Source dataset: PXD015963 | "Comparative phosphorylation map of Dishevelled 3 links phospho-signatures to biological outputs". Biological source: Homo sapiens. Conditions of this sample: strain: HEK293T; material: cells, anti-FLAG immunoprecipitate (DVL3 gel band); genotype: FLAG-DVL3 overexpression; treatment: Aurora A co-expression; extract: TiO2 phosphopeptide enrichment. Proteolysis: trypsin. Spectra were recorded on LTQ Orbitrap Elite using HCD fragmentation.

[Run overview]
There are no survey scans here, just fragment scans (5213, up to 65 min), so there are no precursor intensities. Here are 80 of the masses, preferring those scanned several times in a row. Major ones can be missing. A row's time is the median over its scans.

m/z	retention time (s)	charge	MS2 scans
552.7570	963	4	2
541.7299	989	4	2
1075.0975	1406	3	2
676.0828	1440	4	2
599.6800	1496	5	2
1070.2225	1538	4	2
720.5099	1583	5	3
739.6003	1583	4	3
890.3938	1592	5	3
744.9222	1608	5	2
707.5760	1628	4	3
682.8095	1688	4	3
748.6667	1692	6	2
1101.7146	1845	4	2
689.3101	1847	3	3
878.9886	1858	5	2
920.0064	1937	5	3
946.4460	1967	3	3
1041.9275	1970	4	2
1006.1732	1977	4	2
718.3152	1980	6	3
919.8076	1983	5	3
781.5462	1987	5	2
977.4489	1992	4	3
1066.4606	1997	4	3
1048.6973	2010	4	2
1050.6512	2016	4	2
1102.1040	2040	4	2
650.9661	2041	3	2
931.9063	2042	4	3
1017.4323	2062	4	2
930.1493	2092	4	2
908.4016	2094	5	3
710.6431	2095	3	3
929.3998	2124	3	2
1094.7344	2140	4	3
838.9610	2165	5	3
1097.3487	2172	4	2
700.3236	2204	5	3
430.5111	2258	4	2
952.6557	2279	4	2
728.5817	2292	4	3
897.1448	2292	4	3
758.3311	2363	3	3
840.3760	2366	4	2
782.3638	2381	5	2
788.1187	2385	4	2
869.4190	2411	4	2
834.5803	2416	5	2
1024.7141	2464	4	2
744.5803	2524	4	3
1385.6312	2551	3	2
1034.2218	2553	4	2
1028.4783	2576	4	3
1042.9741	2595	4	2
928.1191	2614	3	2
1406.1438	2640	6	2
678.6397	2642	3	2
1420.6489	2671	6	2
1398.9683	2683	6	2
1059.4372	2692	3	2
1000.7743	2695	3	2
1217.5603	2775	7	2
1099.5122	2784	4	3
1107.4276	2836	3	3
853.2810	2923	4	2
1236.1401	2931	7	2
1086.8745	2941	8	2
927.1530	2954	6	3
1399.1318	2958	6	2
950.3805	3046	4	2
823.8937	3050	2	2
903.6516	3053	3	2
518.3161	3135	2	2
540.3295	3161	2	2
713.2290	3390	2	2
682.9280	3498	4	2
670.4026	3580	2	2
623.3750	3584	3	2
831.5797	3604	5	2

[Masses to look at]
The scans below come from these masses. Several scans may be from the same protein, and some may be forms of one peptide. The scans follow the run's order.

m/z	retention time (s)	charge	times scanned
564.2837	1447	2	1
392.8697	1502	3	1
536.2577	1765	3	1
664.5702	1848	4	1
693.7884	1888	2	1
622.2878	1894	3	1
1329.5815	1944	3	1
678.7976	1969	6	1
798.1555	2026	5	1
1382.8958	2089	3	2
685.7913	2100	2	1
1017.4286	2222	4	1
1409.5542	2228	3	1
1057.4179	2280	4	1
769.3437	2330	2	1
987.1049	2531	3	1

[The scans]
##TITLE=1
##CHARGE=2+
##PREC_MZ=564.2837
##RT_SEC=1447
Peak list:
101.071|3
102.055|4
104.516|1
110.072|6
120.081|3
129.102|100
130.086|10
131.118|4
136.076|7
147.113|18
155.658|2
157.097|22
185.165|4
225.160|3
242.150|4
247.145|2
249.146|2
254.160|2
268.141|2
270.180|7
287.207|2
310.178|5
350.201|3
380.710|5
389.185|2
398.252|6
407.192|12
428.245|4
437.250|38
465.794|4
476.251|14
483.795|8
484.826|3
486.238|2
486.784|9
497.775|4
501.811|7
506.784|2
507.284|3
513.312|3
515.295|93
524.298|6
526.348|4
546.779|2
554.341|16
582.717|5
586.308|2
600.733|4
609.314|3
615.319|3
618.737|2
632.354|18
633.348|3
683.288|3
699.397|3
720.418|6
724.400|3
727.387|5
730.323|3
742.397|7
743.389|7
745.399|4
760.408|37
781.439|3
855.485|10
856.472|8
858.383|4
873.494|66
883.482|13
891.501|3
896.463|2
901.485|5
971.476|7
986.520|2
Assignments:
| m/z | ion |
|---|---|
| 147.113 | y1 |
| 310.178 | y2 |
| 730.323 | y5 |
| 858.383 | y6 |
| 971.476 | y7 |
| 486.238 | y7++ |
| 157.097 | b2 |
| 270.180 | b3 |
| 554.341 | b5 |
| 130.086 | y1-NH3 |
| 476.251 | y4-H3PO4 |
| 632.354 | y5-H3PO4 |
| 760.408 | y6-H3PO4 |
| 380.710 | y6-H3PO4++ |
| 873.494 | y7-H3PO4 |
| 437.250 | y7-H3PO4++ |
| 486.784 | y8-H3PO4++ |
| 720.418 | b7-H3PO4 |
| 883.482 | b8-H3PO4 |
| 129.102 | a2 |
| 526.348 | a5 |
| 515.295 | p-H3PO4++ |
| 242.150 | LQ internal |
| 254.160 | RP internal |
| 398.252 | LQR internal |
| 101.071 | immonium Q |
| 136.076 | immonium Y |
Potential peptides: {"GVLQRPS[Phospho]YK": 0.99}
Protein: Segment polarity protein dishevelled homolog DVL-3 (DVL3, Q92997)

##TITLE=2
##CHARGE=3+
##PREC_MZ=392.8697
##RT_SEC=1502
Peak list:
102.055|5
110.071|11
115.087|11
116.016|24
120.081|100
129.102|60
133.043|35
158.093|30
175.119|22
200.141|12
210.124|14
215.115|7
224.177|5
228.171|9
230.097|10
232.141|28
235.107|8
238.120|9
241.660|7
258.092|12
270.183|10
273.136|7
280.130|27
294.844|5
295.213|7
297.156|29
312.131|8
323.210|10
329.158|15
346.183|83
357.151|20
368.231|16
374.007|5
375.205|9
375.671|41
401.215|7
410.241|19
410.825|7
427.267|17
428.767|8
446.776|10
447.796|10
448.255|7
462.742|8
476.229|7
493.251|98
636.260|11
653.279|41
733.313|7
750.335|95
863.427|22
Assignments:
| m/z | ion |
|---|---|
| 175.119 | y1 |
| 232.141 | y2 |
| 346.183 | y3 |
| 493.251 | y4 |
| 653.279 | y5 |
| 750.335 | y6 |
| 375.671 | y6++ |
| 863.427 | y7 |
| 427.267 | b4 |
| 215.115 | y2-NH3 |
| 329.158 | y3-NH3 |
| 476.229 | y4-NH3 |
| 636.260 | y5-NH3 |
| 733.313 | y6-NH3 |
| 297.156 | b3-NH3 |
| 410.241 | b4-NH3 |
| 158.093 | a2 |
| 200.141 | AK internal |
| 230.097 | PC[Carbamidomethyl]-CO internal |
| 258.092 | PC[Carbamidomethyl] internal |
| 120.081 | immonium F |
| 133.043 | immonium C(cam) |
Potential peptides: {"NAKLPC[Carbamidomethyl]FNGR": 0.99}
Protein: Segment polarity protein dishevelled homolog DVL-3 (DVL3, Q92997) (or a close relative)

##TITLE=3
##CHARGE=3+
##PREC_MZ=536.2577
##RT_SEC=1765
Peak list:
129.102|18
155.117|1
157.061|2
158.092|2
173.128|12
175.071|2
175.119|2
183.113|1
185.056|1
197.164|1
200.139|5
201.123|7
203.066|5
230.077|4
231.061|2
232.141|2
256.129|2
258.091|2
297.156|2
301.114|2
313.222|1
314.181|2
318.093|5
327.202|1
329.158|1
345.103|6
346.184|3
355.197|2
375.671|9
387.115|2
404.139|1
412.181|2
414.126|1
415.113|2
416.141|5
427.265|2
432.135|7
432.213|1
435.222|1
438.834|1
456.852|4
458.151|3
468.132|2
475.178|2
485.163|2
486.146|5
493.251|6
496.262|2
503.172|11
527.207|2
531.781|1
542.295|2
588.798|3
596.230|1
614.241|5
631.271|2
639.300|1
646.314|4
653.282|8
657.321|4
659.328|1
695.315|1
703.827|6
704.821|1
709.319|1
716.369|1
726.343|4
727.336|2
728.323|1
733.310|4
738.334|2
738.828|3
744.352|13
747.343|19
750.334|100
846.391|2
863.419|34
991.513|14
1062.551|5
Against scan 2, the neutral mass is about 430.16 Da heavier. Recurring here: scan 2's y1, y2, y3, y4, y5, y6, y6++ and y7.
Assignments:
| m/z | ion |
|---|---|
| 175.119 | y1 |
| 232.141 | y2 |
| 346.184 | y3 |
| 493.251 | y4 |
| 653.282 | y5 |
| 750.334 | y6 |
| 375.671 | y6++ |
| 863.419 | y7 |
| 432.213 | y7++ |
| 991.513 | y8 |
| 496.262 | y8++ |
| 1062.551 | y9 |
| 531.781 | y9++ |
| 588.798 | y10++ |
| 646.314 | y11++ |
| 703.827 | y12++ |
| 747.343 | y13++ |
| 201.123 | b2 |
| 744.352 | b7 |
| 158.092 | y1-NH3 |
| 329.158 | y3-NH3 |
| 733.310 | y6-NH3 |
| 846.391 | y7-NH3 |
| 695.315 | y12-NH3++ |
| 738.334 | y13-H2O++ |
| 738.828 | y13-NH3++ |
| 183.113 | b2-H2O |
| 527.207 | b5-H2O |
| 726.343 | b7-H2O |
| 173.128 | a2 |
| 175.071 | SD-CO internal |
| 185.056 | SD-H2O internal |
| 200.139 | AK internal |
| 203.066 | SD internal |
| 230.077 | DN internal |
| 231.061 | DD internal |
| 258.091 | PC[Carbamidomethyl] internal |
| 301.114 | DNA internal |
| 313.222 | AKL internal |
| 314.181 | NAK internal |
| 318.093 | SDD internal |
| 345.103 | DDN internal |
| 416.141 | DDNA internal |
| 427.265 | NAKL internal |
| 432.135 | SDDN internal |
Potential peptides: {"ISDDNAKLPC[Carbamidomethyl]FNGR": 0.99}
Protein: Segment polarity protein dishevelled homolog DVL-3 (DVL3, Q92997)

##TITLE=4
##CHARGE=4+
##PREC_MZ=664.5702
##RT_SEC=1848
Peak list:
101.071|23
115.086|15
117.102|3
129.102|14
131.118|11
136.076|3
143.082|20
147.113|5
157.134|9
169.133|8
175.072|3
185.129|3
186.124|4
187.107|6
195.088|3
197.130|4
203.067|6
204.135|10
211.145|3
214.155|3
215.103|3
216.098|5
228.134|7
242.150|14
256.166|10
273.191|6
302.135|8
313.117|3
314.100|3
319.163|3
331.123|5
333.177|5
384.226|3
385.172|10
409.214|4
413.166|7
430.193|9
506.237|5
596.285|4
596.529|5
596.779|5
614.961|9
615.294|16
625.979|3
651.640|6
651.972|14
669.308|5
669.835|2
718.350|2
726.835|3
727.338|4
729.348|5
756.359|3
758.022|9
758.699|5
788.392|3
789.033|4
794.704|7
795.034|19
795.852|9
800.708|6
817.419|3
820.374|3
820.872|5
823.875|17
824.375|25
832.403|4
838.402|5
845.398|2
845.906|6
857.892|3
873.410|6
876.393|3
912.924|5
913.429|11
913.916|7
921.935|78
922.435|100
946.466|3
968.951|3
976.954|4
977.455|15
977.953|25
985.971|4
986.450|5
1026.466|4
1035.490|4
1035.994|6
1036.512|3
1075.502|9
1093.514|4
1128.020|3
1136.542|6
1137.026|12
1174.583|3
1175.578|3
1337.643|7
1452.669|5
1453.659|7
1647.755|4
Assignments:
| m/z | ion |
|---|---|
| 147.113 | y1 |
| 204.135 | y2 |
| 333.177 | y3 |
| 718.350 | y6 |
| 817.419 | y7 |
| 409.214 | y7++ |
| 946.466 | y8 |
| 1075.502 | y9 |
| 1174.583 | y10 |
| 1337.643 | y11 |
| 1452.669 | y12 |
| 726.835 | y12++ |
| 823.875 | y14++ |
| 873.410 | y15++ |
| 921.935 | y16++ |
| 614.961 | y16+++ |
| 985.971 | y17++ |
| 1035.490 | y18++ |
| 1136.542 | y20++ |
| 758.022 | y20+++ |
| 800.708 | y21+++ |
| 838.402 | y22+++ |
| 143.082 | b2 |
| 256.166 | b3 |
| 384.226 | b4 |
| 129.102 | y1-H2O |
| 186.124 | y2-H2O |
| 187.107 | y2-NH3 |
| 430.193 | y4-H2O |
| 912.924 | y16-H2O++ |
| 913.429 | y16-NH3++ |
| 976.954 | y17-H2O++ |
| 977.455 | y17-NH3++ |
| 1128.020 | y20-NH3++ |
| 115.086 | a2 |
| 302.135 | SDV internal |
| 313.117 | QSD-H2O internal |
| 331.123 | QSD internal |
| 506.237 | PVGHD internal |
| 101.071 | immonium Q |
| 136.076 | immonium Y |
| 615.294 | y16+++ 13C |
| 727.338 | y12++ 13C |
| 824.375 | y14++ 13C |
| 922.435 | y16++ 13C |
| 977.953 | y17-NH3++ 13C |
| 1035.994 | y18++ 13C |
| 1175.578 | y10 13C |
Potential peptides: {"AALQSDVQPVGHDYVEEVRNDEGK": 0.99}
Protein: Zinc finger RNA-binding protein (ZFR, Q96KR1)

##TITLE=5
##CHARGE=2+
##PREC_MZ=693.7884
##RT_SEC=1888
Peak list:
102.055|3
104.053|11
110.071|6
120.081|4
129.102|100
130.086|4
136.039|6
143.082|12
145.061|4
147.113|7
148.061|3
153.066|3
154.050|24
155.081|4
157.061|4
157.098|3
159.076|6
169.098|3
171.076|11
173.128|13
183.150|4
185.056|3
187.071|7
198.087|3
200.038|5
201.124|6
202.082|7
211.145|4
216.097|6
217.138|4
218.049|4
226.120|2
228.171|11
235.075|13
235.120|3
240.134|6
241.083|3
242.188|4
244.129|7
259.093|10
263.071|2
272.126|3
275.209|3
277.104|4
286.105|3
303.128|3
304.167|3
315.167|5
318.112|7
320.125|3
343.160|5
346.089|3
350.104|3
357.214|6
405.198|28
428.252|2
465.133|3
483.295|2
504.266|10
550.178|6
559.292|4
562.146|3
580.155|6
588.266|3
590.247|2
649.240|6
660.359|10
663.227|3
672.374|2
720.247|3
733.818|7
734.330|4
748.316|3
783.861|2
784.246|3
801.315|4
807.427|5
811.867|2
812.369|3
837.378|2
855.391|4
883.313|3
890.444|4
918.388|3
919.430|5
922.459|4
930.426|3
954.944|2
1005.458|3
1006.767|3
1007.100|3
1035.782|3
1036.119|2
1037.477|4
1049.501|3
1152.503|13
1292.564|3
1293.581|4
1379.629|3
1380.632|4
Assignments:
| m/z | ion |
|---|---|
| 148.061 | y1 |
| 277.104 | y2 |
| 405.198 | y3 |
| 504.266 | y4 |
| 660.359 | y6 |
| 807.427 | y7 |
| 922.459 | y8 |
| 1037.477 | y9 |
| 1152.503 | y10 |
| 235.075 | b2 |
| 350.104 | b3 |
| 465.133 | b4 |
| 580.155 | b5 |
| 784.246 | b7 |
| 883.313 | b8 |
| 259.093 | y2-H2O |
| 171.076 | b2-CH4SO |
| 286.105 | b3-CH4SO |
| 562.146 | b5-H2O |
| 663.227 | b6-CH4SO |
| 720.247 | b7-CH4SO |
| 918.388 | b9-CH4SO |
| 304.167 | FGV internal |
| 320.125 | DFG internal |
| 346.089 | DDD internal |
| 357.214 | VKE internal |
| 102.055 | immonium E |
| 104.053 | immonium M |
| 120.081 | immonium F |
Potential peptides: {"SM[Oxidation]DDDFGVVKEE": 0.99}
Protein: Segment polarity protein dishevelled homolog DVL-3 (DVL3, Q92997)

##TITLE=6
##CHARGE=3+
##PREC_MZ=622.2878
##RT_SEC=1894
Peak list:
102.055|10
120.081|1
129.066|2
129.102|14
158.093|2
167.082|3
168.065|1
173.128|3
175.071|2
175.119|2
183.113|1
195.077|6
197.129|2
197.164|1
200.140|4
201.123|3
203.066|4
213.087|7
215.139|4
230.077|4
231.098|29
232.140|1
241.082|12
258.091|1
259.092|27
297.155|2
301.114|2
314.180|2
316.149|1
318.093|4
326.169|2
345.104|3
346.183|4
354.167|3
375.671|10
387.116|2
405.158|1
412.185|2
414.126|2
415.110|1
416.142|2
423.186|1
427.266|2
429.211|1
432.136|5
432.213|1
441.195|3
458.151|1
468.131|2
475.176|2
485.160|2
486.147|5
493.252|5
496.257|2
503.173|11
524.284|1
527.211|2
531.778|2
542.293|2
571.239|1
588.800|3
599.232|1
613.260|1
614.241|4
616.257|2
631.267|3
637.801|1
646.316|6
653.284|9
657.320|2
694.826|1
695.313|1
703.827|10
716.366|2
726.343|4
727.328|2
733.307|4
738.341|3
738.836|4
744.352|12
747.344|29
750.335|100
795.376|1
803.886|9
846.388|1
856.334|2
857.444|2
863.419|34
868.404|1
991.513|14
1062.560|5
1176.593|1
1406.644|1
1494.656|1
Relative to scan 3, the neutral mass is about 258.09 Da heavier. Shared peaks include scan 3's y8, y8++, y9, y9++, y10++, y11++, y12++ and y13++.
Assignments:
| m/z | ion |
|---|---|
| 175.119 | y1 |
| 232.140 | y2 |
| 346.183 | y3 |
| 493.252 | y4 |
| 653.284 | y5 |
| 750.335 | y6 |
| 375.671 | y6++ |
| 863.419 | y7 |
| 432.213 | y7++ |
| 991.513 | y8 |
| 496.257 | y8++ |
| 1062.560 | y9 |
| 531.778 | y9++ |
| 1176.593 | y10 |
| 588.800 | y10++ |
| 646.316 | y11++ |
| 1406.644 | y12 |
| 703.827 | y12++ |
| 747.344 | y13++ |
| 803.886 | y14++ |
| 868.404 | y15++ |
| 259.092 | b2 |
| 158.093 | y1-NH3 |
| 733.307 | y6-NH3 |
| 846.388 | y7-NH3 |
| 637.801 | y11-NH3++ |
| 694.826 | y12-H2O++ |
| 695.313 | y12-NH3++ |
| 738.341 | y13-H2O++ |
| 738.836 | y13-NH3++ |
| 795.376 | y14-NH3++ |
| 241.082 | b2-H2O |
| 354.167 | b3-H2O |
| 441.195 | b4-H2O |
| 856.334 | b8-H2O |
| 102.055 | a1 |
| 231.098 | a2 |
| 173.128 | IS-CO internal |
| 175.071 | SD-CO internal |
| 183.113 | IS-H2O internal |
| 200.140 | AK internal |
| 201.123 | IS internal |
| 203.066 | SD internal |
| 230.077 | DN internal |
| 258.091 | PC[Carbamidomethyl] internal |
| 301.114 | DNA internal |
| 314.180 | NAK internal |
| 316.149 | ISD internal |
| 318.093 | SDD internal |
| 345.104 | DDN internal |
| 405.158 | PC[Carbamidomethyl]F internal |
| 416.142 | DDNA internal |
| 427.266 | NAKL internal |
| 429.211 | DNAK internal |
| 432.136 | SDDN internal |
| 120.081 | immonium F |
Potential peptides: {"EEISDDNAKLPC[Carbamidomethyl]FNGR": 0.99}
Protein: Segment polarity protein dishevelled homolog DVL-3 (DVL3, Q92997)

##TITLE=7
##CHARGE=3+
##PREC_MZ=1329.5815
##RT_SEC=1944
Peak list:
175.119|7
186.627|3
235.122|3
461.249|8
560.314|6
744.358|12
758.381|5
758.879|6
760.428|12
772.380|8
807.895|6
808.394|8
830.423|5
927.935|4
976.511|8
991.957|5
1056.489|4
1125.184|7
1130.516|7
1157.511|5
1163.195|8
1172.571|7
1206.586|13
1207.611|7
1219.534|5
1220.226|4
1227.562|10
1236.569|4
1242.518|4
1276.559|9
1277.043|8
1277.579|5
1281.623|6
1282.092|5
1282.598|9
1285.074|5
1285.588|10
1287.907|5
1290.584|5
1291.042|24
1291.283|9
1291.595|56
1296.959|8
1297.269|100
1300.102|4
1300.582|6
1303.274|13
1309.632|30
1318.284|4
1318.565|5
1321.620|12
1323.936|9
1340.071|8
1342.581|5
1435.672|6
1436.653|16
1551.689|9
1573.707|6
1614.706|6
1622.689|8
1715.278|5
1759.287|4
Assignments:
| m/z | ion |
|---|---|
| 175.119 | y1 |
| 461.249 | y4 |
| 560.314 | y5 |
| 760.428 | y7 |
| 976.511 | y9 |
| 1206.586 | y11 |
| 1321.620 | y12 |
| 1435.672 | y13 |
| 1291.042 | y24++ |
| 1573.707 | y29++ |
| 744.358 | b8 |
| 1172.571 | b12 |
| 1309.632 | b13 |
| 772.380 | b15++ |
| 807.895 | b16++ |
| 1276.559 | b25++ |
| 1290.584 | y25-H3PO4++ |
| 1291.595 | b13-H2O |
| 927.935 | b20-H3PO4++ |
| 991.957 | b21-H3PO4++ |
| 1056.489 | b22-H3PO4++ |
| 1227.562 | b25-H3PO4++ |
| 1323.936 | p-NH3+++ |
| 235.122 | HP internal |
| 808.394 | b16++ 13C |
Potential peptides: {"TGGIGDSRPPSFHPHAGGGS[Phospho]QENLDNDTETDSLVSAQR": 0.90}
Protein: Segment polarity protein dishevelled homolog DVL-3 (DVL3, Q92997)

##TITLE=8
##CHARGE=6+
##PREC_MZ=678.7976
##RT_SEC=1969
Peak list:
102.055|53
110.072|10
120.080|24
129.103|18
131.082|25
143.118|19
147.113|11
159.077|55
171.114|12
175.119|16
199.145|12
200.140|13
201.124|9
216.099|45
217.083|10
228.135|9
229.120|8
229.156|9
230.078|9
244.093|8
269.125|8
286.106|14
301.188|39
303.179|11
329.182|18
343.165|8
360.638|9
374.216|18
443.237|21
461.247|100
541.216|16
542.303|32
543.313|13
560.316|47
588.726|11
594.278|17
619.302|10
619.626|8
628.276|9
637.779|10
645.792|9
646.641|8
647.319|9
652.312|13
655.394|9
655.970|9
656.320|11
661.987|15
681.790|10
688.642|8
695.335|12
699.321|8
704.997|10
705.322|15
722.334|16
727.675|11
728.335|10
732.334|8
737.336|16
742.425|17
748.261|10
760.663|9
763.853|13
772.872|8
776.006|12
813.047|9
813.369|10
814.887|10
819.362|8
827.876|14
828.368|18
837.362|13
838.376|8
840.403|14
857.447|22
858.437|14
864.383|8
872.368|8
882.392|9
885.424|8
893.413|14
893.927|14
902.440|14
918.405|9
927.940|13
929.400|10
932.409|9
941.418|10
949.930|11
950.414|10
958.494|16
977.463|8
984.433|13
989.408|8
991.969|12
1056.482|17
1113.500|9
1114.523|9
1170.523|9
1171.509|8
Assignments:
| m/z | ion |
|---|---|
| 175.119 | y1 |
| 303.179 | y2 |
| 374.216 | y3 |
| 541.216 | y4 |
| 840.403 | y7 |
| 1056.482 | y9 |
| 872.368 | y15++ |
| 929.400 | y16++ |
| 159.077 | b2 |
| 216.099 | b3 |
| 329.182 | b4 |
| 893.413 | b19++ |
| 443.237 | y4-H3PO4 |
| 542.303 | y5-H3PO4 |
| 655.394 | y6-H3PO4 |
| 742.425 | y7-H3PO4 |
| 857.447 | y8-H3PO4 |
| 958.494 | y9-H3PO4 |
| 652.312 | y12-H3PO4++ |
| 695.335 | b14-NH3++ |
| 763.853 | b15-NH3++ |
| 927.940 | b20-H3PO4++ |
| 991.969 | b21-H3PO4++ |
| 1113.500 | b23-H3PO4++ |
| 131.082 | a2 |
| 301.188 | a4 |
| 228.135 | GGI internal |
| 343.165 | NLD internal |
| 102.055 | immonium E |
| 110.072 | immonium H |
| 120.080 | immonium F |
Potential peptides: {"TGGIGDSRPPSFHPHAGGGS[Phospho]QENLDNDTETDSLVS[Phospho]AQR at M+1": 0.30, "TGGIGDSRPPSFHPHAGGGS[Phospho]QENLDNDTETDS[Phospho]LVSAQR at M+1": 0.15, "TGGIGDS[Phospho]RPPSFHPHAGGGSQENLDNDTETDSLVS[Phospho]AQR at M+1": 0.15, "TGGIGDSRPPS[Phospho]FHPHAGGGSQENLDNDTETDSLVS[Phospho]AQR at M+1": 0.10}
Protein: Segment polarity protein dishevelled homolog DVL-3 (DVL3, Q92997), if the peptide is right

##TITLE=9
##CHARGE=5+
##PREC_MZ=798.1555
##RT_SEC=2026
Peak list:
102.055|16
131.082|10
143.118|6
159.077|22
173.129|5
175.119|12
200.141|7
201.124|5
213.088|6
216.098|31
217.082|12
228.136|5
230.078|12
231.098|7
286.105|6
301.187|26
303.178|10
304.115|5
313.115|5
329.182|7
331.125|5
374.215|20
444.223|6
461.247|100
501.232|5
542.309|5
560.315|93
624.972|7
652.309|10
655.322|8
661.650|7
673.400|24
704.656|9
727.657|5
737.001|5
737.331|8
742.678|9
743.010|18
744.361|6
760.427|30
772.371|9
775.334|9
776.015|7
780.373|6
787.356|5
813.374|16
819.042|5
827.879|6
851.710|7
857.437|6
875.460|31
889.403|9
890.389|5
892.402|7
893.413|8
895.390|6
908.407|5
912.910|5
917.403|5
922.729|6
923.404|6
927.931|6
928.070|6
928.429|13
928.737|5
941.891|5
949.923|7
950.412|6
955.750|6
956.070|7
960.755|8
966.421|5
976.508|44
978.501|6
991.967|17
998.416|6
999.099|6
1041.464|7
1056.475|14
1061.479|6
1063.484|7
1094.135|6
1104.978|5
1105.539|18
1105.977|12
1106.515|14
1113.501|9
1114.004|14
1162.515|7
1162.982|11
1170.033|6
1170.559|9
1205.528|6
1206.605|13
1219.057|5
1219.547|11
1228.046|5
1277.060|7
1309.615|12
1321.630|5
Same neutral mass as scan 7, at another charge. Shared peaks include that scan's b15++, y1, y4, y5, y7, y9, y11 and y12.
Assignments:
| m/z | ion |
|---|---|
| 175.119 | y1 |
| 303.178 | y2 |
| 374.215 | y3 |
| 461.247 | y4 |
| 560.315 | y5 |
| 673.400 | y6 |
| 760.427 | y7 |
| 875.460 | y8 |
| 976.508 | y9 |
| 1105.539 | y10 |
| 1206.605 | y11 |
| 1321.630 | y12 |
| 889.403 | y16++ |
| 159.077 | b2 |
| 216.098 | b3 |
| 329.182 | b4 |
| 501.232 | b6 |
| 744.361 | b8 |
| 1309.615 | b13 |
| 655.322 | b13++ |
| 772.371 | b15++ |
| 893.413 | b19++ |
| 737.331 | b22+++ |
| 1162.515 | b23++ |
| 775.334 | b23+++ |
| 1219.057 | b24++ |
| 444.223 | y4-NH3 |
| 542.309 | y5-H2O |
| 857.437 | y8-H2O |
| 652.309 | y12-H2O++ |
| 827.879 | b17-NH3++ |
| 927.931 | b20-H3PO4++ |
| 991.967 | b21-H3PO4++ |
| 1056.475 | b22-H3PO4++ |
| 1113.501 | b23-H3PO4++ |
| 1170.033 | b24-H3PO4++ |
| 131.082 | a2 |
| 301.187 | a4 |
| 173.129 | SL-CO internal |
| 200.141 | NL-CO internal |
| 201.124 | SL internal |
| 213.088 | TE-H2O internal |
| 217.082 | DT internal |
| 228.136 | NL internal |
| 230.078 | DN internal |
| 231.098 | TE internal |
| 286.105 | TDS-H2O internal |
| 304.115 | TDS internal |
| 313.115 | NDT-H2O internal |
| 331.125 | NDT internal |
| 102.055 | immonium E |
| 928.429 | b20-H3PO4++ 13C |
| 1114.004 | b23-H3PO4++ 13C |
Potential peptides: {"TGGIGDSRPPSFHPHAGGGS[Phospho]QENLDNDTETDSLVSAQR": 0.95}
Protein: Segment polarity protein dishevelled homolog DVL-3 (DVL3, Q92997)

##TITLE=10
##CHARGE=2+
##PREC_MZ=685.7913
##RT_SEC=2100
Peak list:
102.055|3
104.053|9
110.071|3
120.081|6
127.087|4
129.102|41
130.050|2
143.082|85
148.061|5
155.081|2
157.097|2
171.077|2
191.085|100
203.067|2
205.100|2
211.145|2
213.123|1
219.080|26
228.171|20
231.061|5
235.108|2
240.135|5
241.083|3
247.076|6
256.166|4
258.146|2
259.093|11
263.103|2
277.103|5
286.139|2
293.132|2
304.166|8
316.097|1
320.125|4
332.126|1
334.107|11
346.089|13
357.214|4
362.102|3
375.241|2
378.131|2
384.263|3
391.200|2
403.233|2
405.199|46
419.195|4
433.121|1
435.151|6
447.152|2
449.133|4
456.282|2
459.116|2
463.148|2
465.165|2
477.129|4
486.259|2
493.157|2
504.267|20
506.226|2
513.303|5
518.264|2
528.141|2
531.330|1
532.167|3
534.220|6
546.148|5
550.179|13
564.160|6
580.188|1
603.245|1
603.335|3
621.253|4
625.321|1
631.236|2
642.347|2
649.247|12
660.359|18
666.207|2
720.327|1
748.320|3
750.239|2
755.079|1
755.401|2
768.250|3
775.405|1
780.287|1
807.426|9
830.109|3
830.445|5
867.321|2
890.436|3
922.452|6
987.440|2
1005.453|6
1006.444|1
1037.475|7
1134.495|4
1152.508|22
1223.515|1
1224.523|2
Compared with scan 5, this peptide measures about 15.99 Da lighter. Recurring here: that scan's y2, y3, y4, y6, y7, y8, y9 and y10. Moved by the same mass: that scan's b2 to 219.080, b3 to 334.107, b4 to 449.133, b5 to 564.160, b7 to 768.250.
Assignments:
| m/z | ion |
|---|---|
| 148.061 | y1 |
| 277.103 | y2 |
| 405.199 | y3 |
| 504.267 | y4 |
| 603.335 | y5 |
| 660.359 | y6 |
| 807.426 | y7 |
| 922.452 | y8 |
| 1037.475 | y9 |
| 1152.508 | y10 |
| 219.080 | b2 |
| 334.107 | b3 |
| 449.133 | b4 |
| 564.160 | b5 |
| 768.250 | b7 |
| 867.321 | b8 |
| 130.050 | y1-H2O |
| 259.093 | y2-H2O |
| 486.259 | y4-H2O |
| 642.347 | y6-H2O |
| 1134.495 | y10-H2O |
| 316.097 | b3-H2O |
| 546.148 | b5-H2O |
| 750.239 | b7-H2O |
| 191.085 | a2 |
| 129.102 | GV-CO internal |
| 157.097 | GV internal |
| 203.067 | DD-CO internal |
| 205.100 | FG internal |
| 228.171 | VK internal |
| 231.061 | DD internal |
| 235.108 | DF-CO internal |
| 240.135 | KE-H2O internal |
| 247.076 | MD internal |
| 256.166 | GVV internal |
| 258.146 | KE internal |
| 263.103 | DF internal |
| 304.166 | FGV internal |
| 320.125 | DFG internal |
| 346.089 | DDD internal |
| 357.214 | VKE internal |
| 362.102 | MDD internal |
| 378.131 | DDF internal |
| 384.263 | GVVK internal |
| 403.233 | FGVV internal |
| 419.195 | DFGV internal |
| 435.151 | DDFG internal |
| 456.282 | VVKE internal |
| 477.129 | MDDD internal |
| 493.157 | DDDF internal |
| 102.055 | immonium E |
| 104.053 | immonium M |
| 120.081 | immonium F |
Potential peptides: {"SMDDDFGVVKEE": 0.99}
Protein: Segment polarity protein dishevelled homolog DVL-3 (DVL3, Q92997)

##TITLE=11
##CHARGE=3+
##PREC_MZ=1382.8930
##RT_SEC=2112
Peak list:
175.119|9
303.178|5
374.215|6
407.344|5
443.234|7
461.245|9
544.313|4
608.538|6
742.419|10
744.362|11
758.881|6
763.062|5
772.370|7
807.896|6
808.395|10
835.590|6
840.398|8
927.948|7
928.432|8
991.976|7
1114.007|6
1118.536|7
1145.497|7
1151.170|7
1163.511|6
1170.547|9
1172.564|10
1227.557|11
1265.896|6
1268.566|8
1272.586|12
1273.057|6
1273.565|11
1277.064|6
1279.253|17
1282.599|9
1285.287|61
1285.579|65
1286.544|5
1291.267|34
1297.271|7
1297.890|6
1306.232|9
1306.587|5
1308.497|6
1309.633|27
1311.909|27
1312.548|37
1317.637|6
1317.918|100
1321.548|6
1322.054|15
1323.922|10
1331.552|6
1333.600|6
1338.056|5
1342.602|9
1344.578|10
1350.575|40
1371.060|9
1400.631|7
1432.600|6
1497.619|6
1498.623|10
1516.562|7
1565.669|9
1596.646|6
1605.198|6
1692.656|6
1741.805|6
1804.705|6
Assignments:
| m/z | ion |
|---|---|
| 175.119 | y1 |
| 303.178 | y2 |
| 374.215 | y3 |
| 461.245 | y4 |
| 840.398 | y7 |
| 744.362 | b8 |
| 1172.564 | b12 |
| 1309.633 | b13 |
| 772.370 | b15++ |
| 807.896 | b16++ |
| 1596.646 | b30++ |
| 443.234 | y4-H2O |
| 742.419 | y7-H3PO4 |
| 1268.566 | y11-H3PO4 |
| 1497.619 | y13-H3PO4 |
| 927.948 | b20-H3PO4++ |
| 991.976 | b21-H3PO4++ |
| 1227.557 | b25-H3PO4++ |
| 1432.600 | b28-H3PO4++ |
| 808.395 | b16++ 13C |
| 1498.623 | y13-H3PO4 13C |
Potential peptides: {"TGGIGDSRPPSFHPHAGGGS[Phospho]QENLDNDT[Phospho]ETDS[Phospho]LVSAQR": 0.45, "TGGIGDSRPPSFHPHAGGGS[Phospho]QENLDNDTET[Phospho]DS[Phospho]LVSAQR": 0.15, "TGGIGDSRPPSFHPHAGGGS[Phospho]QENLDNDT[Phospho]ETDSLVS[Phospho]AQR": 0.15, "TGGIGDSRPPSFHPHAGGGS[Phospho]QENLDNDTET[Phospho]DSLVS[Phospho]AQR": 0.05}
Protein: Segment polarity protein dishevelled homolog DVL-3 (DVL3, Q92997)

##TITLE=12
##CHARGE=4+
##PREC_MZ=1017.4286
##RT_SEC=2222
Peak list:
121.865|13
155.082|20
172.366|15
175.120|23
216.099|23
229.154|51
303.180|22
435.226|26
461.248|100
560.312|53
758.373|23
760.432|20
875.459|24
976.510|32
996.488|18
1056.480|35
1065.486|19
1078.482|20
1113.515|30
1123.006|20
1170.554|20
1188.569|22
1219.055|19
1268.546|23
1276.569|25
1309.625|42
Relative to scan 9, the neutral mass is about 79.94 Da heavier. Shared peaks include that scan's b24++, y1, y2, y4, y5, y7, y8 and y9.
Assignments:
| m/z | ion |
|---|---|
| 175.120 | y1 |
| 303.180 | y2 |
| 461.248 | y4 |
| 560.312 | y5 |
| 760.432 | y7 |
| 875.459 | y8 |
| 976.510 | y9 |
| 216.099 | b3 |
| 1309.625 | b13 |
| 1219.055 | b24++ |
| 1276.569 | b25++ |
| 1188.569 | y11-H3PO4 |
| 1268.546 | y11-H2O |
| 1056.480 | b22-H3PO4++ |
| 1113.515 | b23-H3PO4++ |
Potential peptides: {"TGGIGDSRPPSFHPHAGGGS[Phospho]QENLDNDT[Phospho]ETDSLVSAQR": 0.55, "TGGIGDS[Phospho]RPPSFHPHAGGGSQENLDNDT[Phospho]ETDSLVSAQR": 0.10, "TGGIGDSRPPS[Phospho]FHPHAGGGSQENLDNDT[Phospho]ETDSLVSAQR": 0.10}
Protein: Segment polarity protein dishevelled homolog DVL-3 (DVL3, Q92997), if the peptide is right

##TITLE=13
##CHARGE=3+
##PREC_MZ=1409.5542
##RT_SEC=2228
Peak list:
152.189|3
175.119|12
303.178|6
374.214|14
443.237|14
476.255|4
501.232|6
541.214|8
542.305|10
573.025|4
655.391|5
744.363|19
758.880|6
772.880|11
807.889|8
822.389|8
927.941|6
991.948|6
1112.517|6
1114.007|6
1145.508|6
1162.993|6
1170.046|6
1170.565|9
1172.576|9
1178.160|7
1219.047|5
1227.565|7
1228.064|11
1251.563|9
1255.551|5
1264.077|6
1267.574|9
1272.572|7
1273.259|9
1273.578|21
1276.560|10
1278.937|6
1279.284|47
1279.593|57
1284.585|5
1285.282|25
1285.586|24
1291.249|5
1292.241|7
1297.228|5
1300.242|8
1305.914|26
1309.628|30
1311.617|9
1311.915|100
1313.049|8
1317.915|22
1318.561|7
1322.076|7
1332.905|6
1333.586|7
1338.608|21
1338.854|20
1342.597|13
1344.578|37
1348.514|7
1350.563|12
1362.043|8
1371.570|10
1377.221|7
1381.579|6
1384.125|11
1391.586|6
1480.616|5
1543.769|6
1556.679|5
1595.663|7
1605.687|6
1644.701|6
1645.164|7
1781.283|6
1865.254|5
Against scan 9, this peptide measures about 239.90 Da heavier. Recurring here: that scan's b6, b8, b13, b24++, y1, y2 and y3.
Assignments:
| m/z | ion |
|---|---|
| 175.119 | y1 |
| 303.178 | y2 |
| 374.214 | y3 |
| 541.214 | y4 |
| 501.232 | b6 |
| 744.363 | b8 |
| 1172.576 | b12 |
| 1309.628 | b13 |
| 1543.769 | b15 |
| 807.889 | b16++ |
| 1219.047 | b24++ |
| 1276.560 | b25++ |
| 1333.586 | b26++ |
| 443.237 | y4-H3PO4 |
| 542.305 | y5-H3PO4 |
| 655.391 | y6-H3PO4 |
| 822.389 | y7-H3PO4 |
| 1348.514 | y11-H3PO4 |
| 927.941 | b20-H3PO4++ |
| 991.948 | b21-H3PO4++ |
| 1170.046 | b24-H3PO4++ |
| 1227.565 | b25-H3PO4++ |
| 1284.585 | b26-H3PO4++ |
| 1645.164 | b31-H2O++ |
| 1228.064 | b25-H3PO4++ 13C |
Potential peptides: {"TGGIGDSRPPSFHPHAGGGS[Phospho]QENLDNDTET[Phospho]DS[Phospho]LVS[Phospho]AQR": 0.55, "TGGIGDSRPPSFHPHAGGGS[Phospho]QENLDNDT[Phospho]ETDS[Phospho]LVS[Phospho]AQR": 0.40}
Protein: Segment polarity protein dishevelled homolog DVL-3 (DVL3, Q92997)

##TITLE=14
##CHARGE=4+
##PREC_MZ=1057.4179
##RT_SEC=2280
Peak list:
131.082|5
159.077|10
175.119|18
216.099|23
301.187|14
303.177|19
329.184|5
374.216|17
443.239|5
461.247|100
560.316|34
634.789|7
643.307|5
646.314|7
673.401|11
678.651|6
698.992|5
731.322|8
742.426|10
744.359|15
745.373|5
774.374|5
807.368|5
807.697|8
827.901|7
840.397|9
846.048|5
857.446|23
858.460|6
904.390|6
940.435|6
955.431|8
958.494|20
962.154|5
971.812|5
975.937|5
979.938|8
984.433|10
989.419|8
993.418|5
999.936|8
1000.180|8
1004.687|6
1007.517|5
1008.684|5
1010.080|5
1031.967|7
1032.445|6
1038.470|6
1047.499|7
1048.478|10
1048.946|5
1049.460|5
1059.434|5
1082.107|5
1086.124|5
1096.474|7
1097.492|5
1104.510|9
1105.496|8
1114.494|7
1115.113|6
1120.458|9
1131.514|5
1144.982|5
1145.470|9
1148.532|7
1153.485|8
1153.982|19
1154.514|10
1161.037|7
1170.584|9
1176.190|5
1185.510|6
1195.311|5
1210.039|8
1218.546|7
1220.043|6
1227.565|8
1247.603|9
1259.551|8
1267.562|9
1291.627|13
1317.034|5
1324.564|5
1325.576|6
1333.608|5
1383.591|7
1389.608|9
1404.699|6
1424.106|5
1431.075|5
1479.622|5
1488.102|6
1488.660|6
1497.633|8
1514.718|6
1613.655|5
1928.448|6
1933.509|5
Compared with scan 9, this peptide measures about 239.90 Da heavier. Shared peaks include scan 9's b4, b8, y1, y2, y3, y4, y5 and y6.
Assignments:
| m/z | ion |
|---|---|
| 175.119 | y1 |
| 303.177 | y2 |
| 374.216 | y3 |
| 461.247 | y4 |
| 560.316 | y5 |
| 673.401 | y6 |
| 840.397 | y7 |
| 955.431 | y8 |
| 1185.510 | y10 |
| 159.077 | b2 |
| 216.099 | b3 |
| 329.184 | b4 |
| 744.359 | b8 |
| 1389.608 | b13 |
| 1145.470 | b22++ |
| 1431.075 | b27++ |
| 443.239 | y4-H2O |
| 742.426 | y7-H3PO4 |
| 857.446 | y8-H3PO4 |
| 958.494 | y9-H3PO4 |
| 1038.470 | y9-H2O |
| 634.789 | y11-H3PO4++ |
| 1383.591 | y12-H3PO4 |
| 1497.633 | y13-H3PO4 |
| 1048.946 | y18-H3PO4++ |
| 1291.627 | b13-H3PO4 |
| 646.314 | b13-H3PO4++ |
| 1031.967 | b21-H3PO4++ |
| 1096.474 | b22-H3PO4++ |
| 1153.485 | b23-H3PO4++ |
| 1210.039 | b24-H3PO4++ |
| 1267.562 | b25-H3PO4++ |
| 1324.564 | b26-H3PO4++ |
| 131.082 | a2 |
| 301.187 | a4 |
| 1153.982 | b23-H3PO4++ 13C |
Potential peptides: {"TGGIGDSRPPS[Phospho]FHPHAGGGS[Phospho]QENLDNDT[Phospho]ETDS[Phospho]LVSAQR": 0.70, "TGGIGDS[Phospho]RPPSFHPHAGGGS[Phospho]QENLDNDT[Phospho]ETDS[Phospho]LVSAQR": 0.05, "TGGIGDSRPPS[Phospho]FHPHAGGGS[Phospho]QENLDNDTET[Phospho]DS[Phospho]LVSAQR": 0.05}
Protein: Segment polarity protein dishevelled homolog DVL-3 (DVL3, Q92997)

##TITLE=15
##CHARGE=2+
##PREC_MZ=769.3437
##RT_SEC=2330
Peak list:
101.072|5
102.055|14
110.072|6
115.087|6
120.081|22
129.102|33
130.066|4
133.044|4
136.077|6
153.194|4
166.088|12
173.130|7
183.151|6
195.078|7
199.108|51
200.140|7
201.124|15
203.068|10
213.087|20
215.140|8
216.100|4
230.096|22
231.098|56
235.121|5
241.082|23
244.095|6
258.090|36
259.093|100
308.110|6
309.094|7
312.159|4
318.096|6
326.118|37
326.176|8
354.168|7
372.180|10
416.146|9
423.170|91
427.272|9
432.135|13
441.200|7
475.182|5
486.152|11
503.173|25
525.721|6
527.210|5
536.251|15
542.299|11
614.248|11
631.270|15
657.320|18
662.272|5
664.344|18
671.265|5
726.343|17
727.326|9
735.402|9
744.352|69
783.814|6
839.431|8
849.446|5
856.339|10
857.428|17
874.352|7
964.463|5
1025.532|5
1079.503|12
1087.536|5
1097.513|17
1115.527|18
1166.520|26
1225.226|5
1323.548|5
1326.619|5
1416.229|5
Against scan 6, the neutral mass is about 327.17 Da lighter. The peaks in common include that scan's b2. Shifted by that mass: scan 6's y4 to 166.088 (y1 here), y5 to 326.118 (y2 here), y6 to 423.170 (y3 here), y7 to 536.251 (y4 here), y8 to 664.344 (y5 here).
Assignments:
| m/z | ion |
|---|---|
| 166.088 | y1 |
| 326.118 | y2 |
| 423.170 | y3 |
| 536.251 | y4 |
| 664.344 | y5 |
| 964.463 | y8 |
| 1079.503 | y9 |
| 1166.520 | y10 |
| 259.093 | b2 |
| 372.180 | b3 |
| 874.352 | b8 |
| 1115.527 | b10 |
| 308.110 | y2-H2O |
| 241.082 | b2-H2O |
| 354.168 | b3-H2O |
| 441.200 | b4-H2O |
| 671.265 | b6-H2O |
| 856.339 | b8-H2O |
| 1097.513 | b10-H2O |
| 102.055 | a1 |
| 231.098 | a2 |
| 1087.536 | a10 |
| 173.130 | IS-CO internal |
| 200.140 | AK internal |
| 201.124 | IS internal |
| 203.068 | SD internal |
| 230.096 | PC[Carbamidomethyl]-CO internal |
| 258.090 | PC[Carbamidomethyl] internal |
| 318.096 | SDD internal |
| 416.146 | DDNA internal |
| 432.135 | SDDN internal |
| 120.081 | immonium F |
| 133.044 | immonium C(cam) |
Potential peptides: {"EEISDDNAKLPC[Carbamidomethyl]F": 0.99}
Protein: Segment polarity protein dishevelled homolog DVL-3 (DVL3, Q92997)

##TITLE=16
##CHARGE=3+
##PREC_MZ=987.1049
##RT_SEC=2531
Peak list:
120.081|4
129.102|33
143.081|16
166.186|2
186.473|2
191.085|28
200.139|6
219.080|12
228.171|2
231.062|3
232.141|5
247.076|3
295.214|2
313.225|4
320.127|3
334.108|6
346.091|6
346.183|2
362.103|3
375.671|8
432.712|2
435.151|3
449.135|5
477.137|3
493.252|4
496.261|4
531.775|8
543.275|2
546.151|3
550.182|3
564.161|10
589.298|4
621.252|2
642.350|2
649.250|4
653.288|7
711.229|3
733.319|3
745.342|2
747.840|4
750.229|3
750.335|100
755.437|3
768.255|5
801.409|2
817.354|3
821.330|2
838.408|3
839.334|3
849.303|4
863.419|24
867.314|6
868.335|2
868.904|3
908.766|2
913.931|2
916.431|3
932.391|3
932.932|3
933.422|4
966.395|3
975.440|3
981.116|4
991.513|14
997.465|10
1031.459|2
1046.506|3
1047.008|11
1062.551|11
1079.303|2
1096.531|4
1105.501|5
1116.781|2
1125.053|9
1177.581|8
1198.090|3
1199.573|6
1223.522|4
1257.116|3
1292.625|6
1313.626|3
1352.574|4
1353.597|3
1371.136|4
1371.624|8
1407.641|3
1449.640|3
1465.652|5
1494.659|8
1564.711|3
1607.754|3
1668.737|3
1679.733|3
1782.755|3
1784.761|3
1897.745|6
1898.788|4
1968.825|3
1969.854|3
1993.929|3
Relative to scan 6, the neutral mass is about 1094.45 Da heavier. Recurring here: scan 6's y5, y6, y6++, y7, y8, y8++, y9 and y9++.
Assignments:
| m/z | ion |
|---|---|
| 232.141 | y2 |
| 346.183 | y3 |
| 493.252 | y4 |
| 653.288 | y5 |
| 750.335 | y6 |
| 375.671 | y6++ |
| 863.419 | y7 |
| 991.513 | y8 |
| 496.261 | y8++ |
| 1062.551 | y9 |
| 531.775 | y9++ |
| 1177.581 | y10 |
| 589.298 | y10++ |
| 1292.625 | y11 |
| 1407.641 | y12 |
| 1494.659 | y13 |
| 747.840 | y13++ |
| 1607.754 | y14 |
| 868.904 | y15++ |
| 933.422 | y16++ |
| 1993.929 | y17 |
| 997.465 | y17++ |
| 1047.008 | y18++ |
| 1096.531 | y19++ |
| 1125.053 | y20++ |
| 1313.626 | y23++ |
| 1371.136 | y24++ |
| 219.080 | b2 |
| 334.108 | b3 |
| 449.135 | b4 |
| 564.161 | b5 |
| 711.229 | b6 |
| 768.255 | b7 |
| 867.314 | b8 |
| 966.395 | b9 |
| 1223.522 | b11 |
| 1352.574 | b12 |
| 1465.652 | b13 |
| 733.319 | b13++ |
| 1782.755 | b16 |
| 1897.745 | b17 |
| 1968.825 | b18 |
| 1105.501 | b20++ |
| 546.151 | b5-H2O |
| 750.229 | b7-H2O |
| 849.303 | b8-H2O |
| 191.085 | a2 |
| 981.116 | p-H2O+++ |
| 200.139 | AK internal |
| 228.171 | VK internal |
| 231.062 | DD internal |
| 247.076 | MD internal |
| 313.225 | AKL internal |
| 320.127 | DFG internal |
| 346.091 | DDD internal |
| 362.103 | MDD internal |
| 435.151 | DDFG internal |
| 120.081 | immonium F |
Potential peptides: {"SMDDDFGVVKEEISDDN[Deamidated]AKLPC[Carbamidomethyl]FNGR": 0.99}
Protein: Segment polarity protein dishevelled homolog DVL-3 (DVL3, Q92997)

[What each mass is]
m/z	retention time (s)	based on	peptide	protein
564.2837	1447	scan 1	GVLQRPS[Phospho]YK	DVL3
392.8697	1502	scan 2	NAKLPC[Carbamidomethyl]FNGR	DVL3 (or a close relative)
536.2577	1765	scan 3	ISDDNAKLPC[Carbamidomethyl]FNGR	DVL3
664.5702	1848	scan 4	AALQSDVQPVGHDYVEEVRNDEGK	ZFR
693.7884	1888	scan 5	SM[Oxidation]DDDFGVVKEE	DVL3
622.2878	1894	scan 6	EEISDDNAKLPC[Carbamidomethyl]FNGR	DVL3
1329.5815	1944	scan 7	TGGIGDSRPPSFHPHAGGGS[Phospho]QENLDNDTETDSLVSAQR	DVL3
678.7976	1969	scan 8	TGGIGDSRPPSFHPHAGGGS[Phospho]QENLDNDTETDSLVS[Phospho]AQR at M+1 (only a guess)	DVL3, if the peptide is right
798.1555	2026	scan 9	TGGIGDSRPPSFHPHAGGGS[Phospho]QENLDNDTETDSLVSAQR	DVL3
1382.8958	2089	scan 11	TGGIGDSRPPSFHPHAGGGS[Phospho]QENLDNDT[Phospho]ETDS[Phospho]LVSAQR (site uncertain)	DVL3
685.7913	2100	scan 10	SMDDDFGVVKEE	DVL3
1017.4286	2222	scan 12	TGGIGDSRPPSFHPHAGGGS[Phospho]QENLDNDT[Phospho]ETDSLVSAQR (uncertain)	DVL3, if the peptide is right
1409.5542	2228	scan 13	TGGIGDSRPPSFHPHAGGGS[Phospho]QENLDNDTET[Phospho]DS[Phospho]LVS[Phospho]AQR (site uncertain)	DVL3
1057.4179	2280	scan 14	TGGIGDSRPPS[Phospho]FHPHAGGGS[Phospho]QENLDNDT[Phospho]ETDS[Phospho]LVSAQR (site uncertain)	DVL3
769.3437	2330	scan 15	EEISDDNAKLPC[Carbamidomethyl]F	DVL3
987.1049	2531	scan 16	SMDDDFGVVKEEISDDN[Deamidated]AKLPC[Carbamidomethyl]FNGR	DVL3

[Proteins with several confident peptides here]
- Scans 1, 2, 3, 5, 6, 7, 9, 10, 11, 13, 14, 15 and 16: 8 peptides of Segment polarity protein dishevelled homolog DVL-3 (DVL3, Q92997). These scans cover residues 35-43, 48-73 and 106-143 of its 716 residues. 1 of the peptides could also come from a close relative. Scans 8 and 12 may belong here too.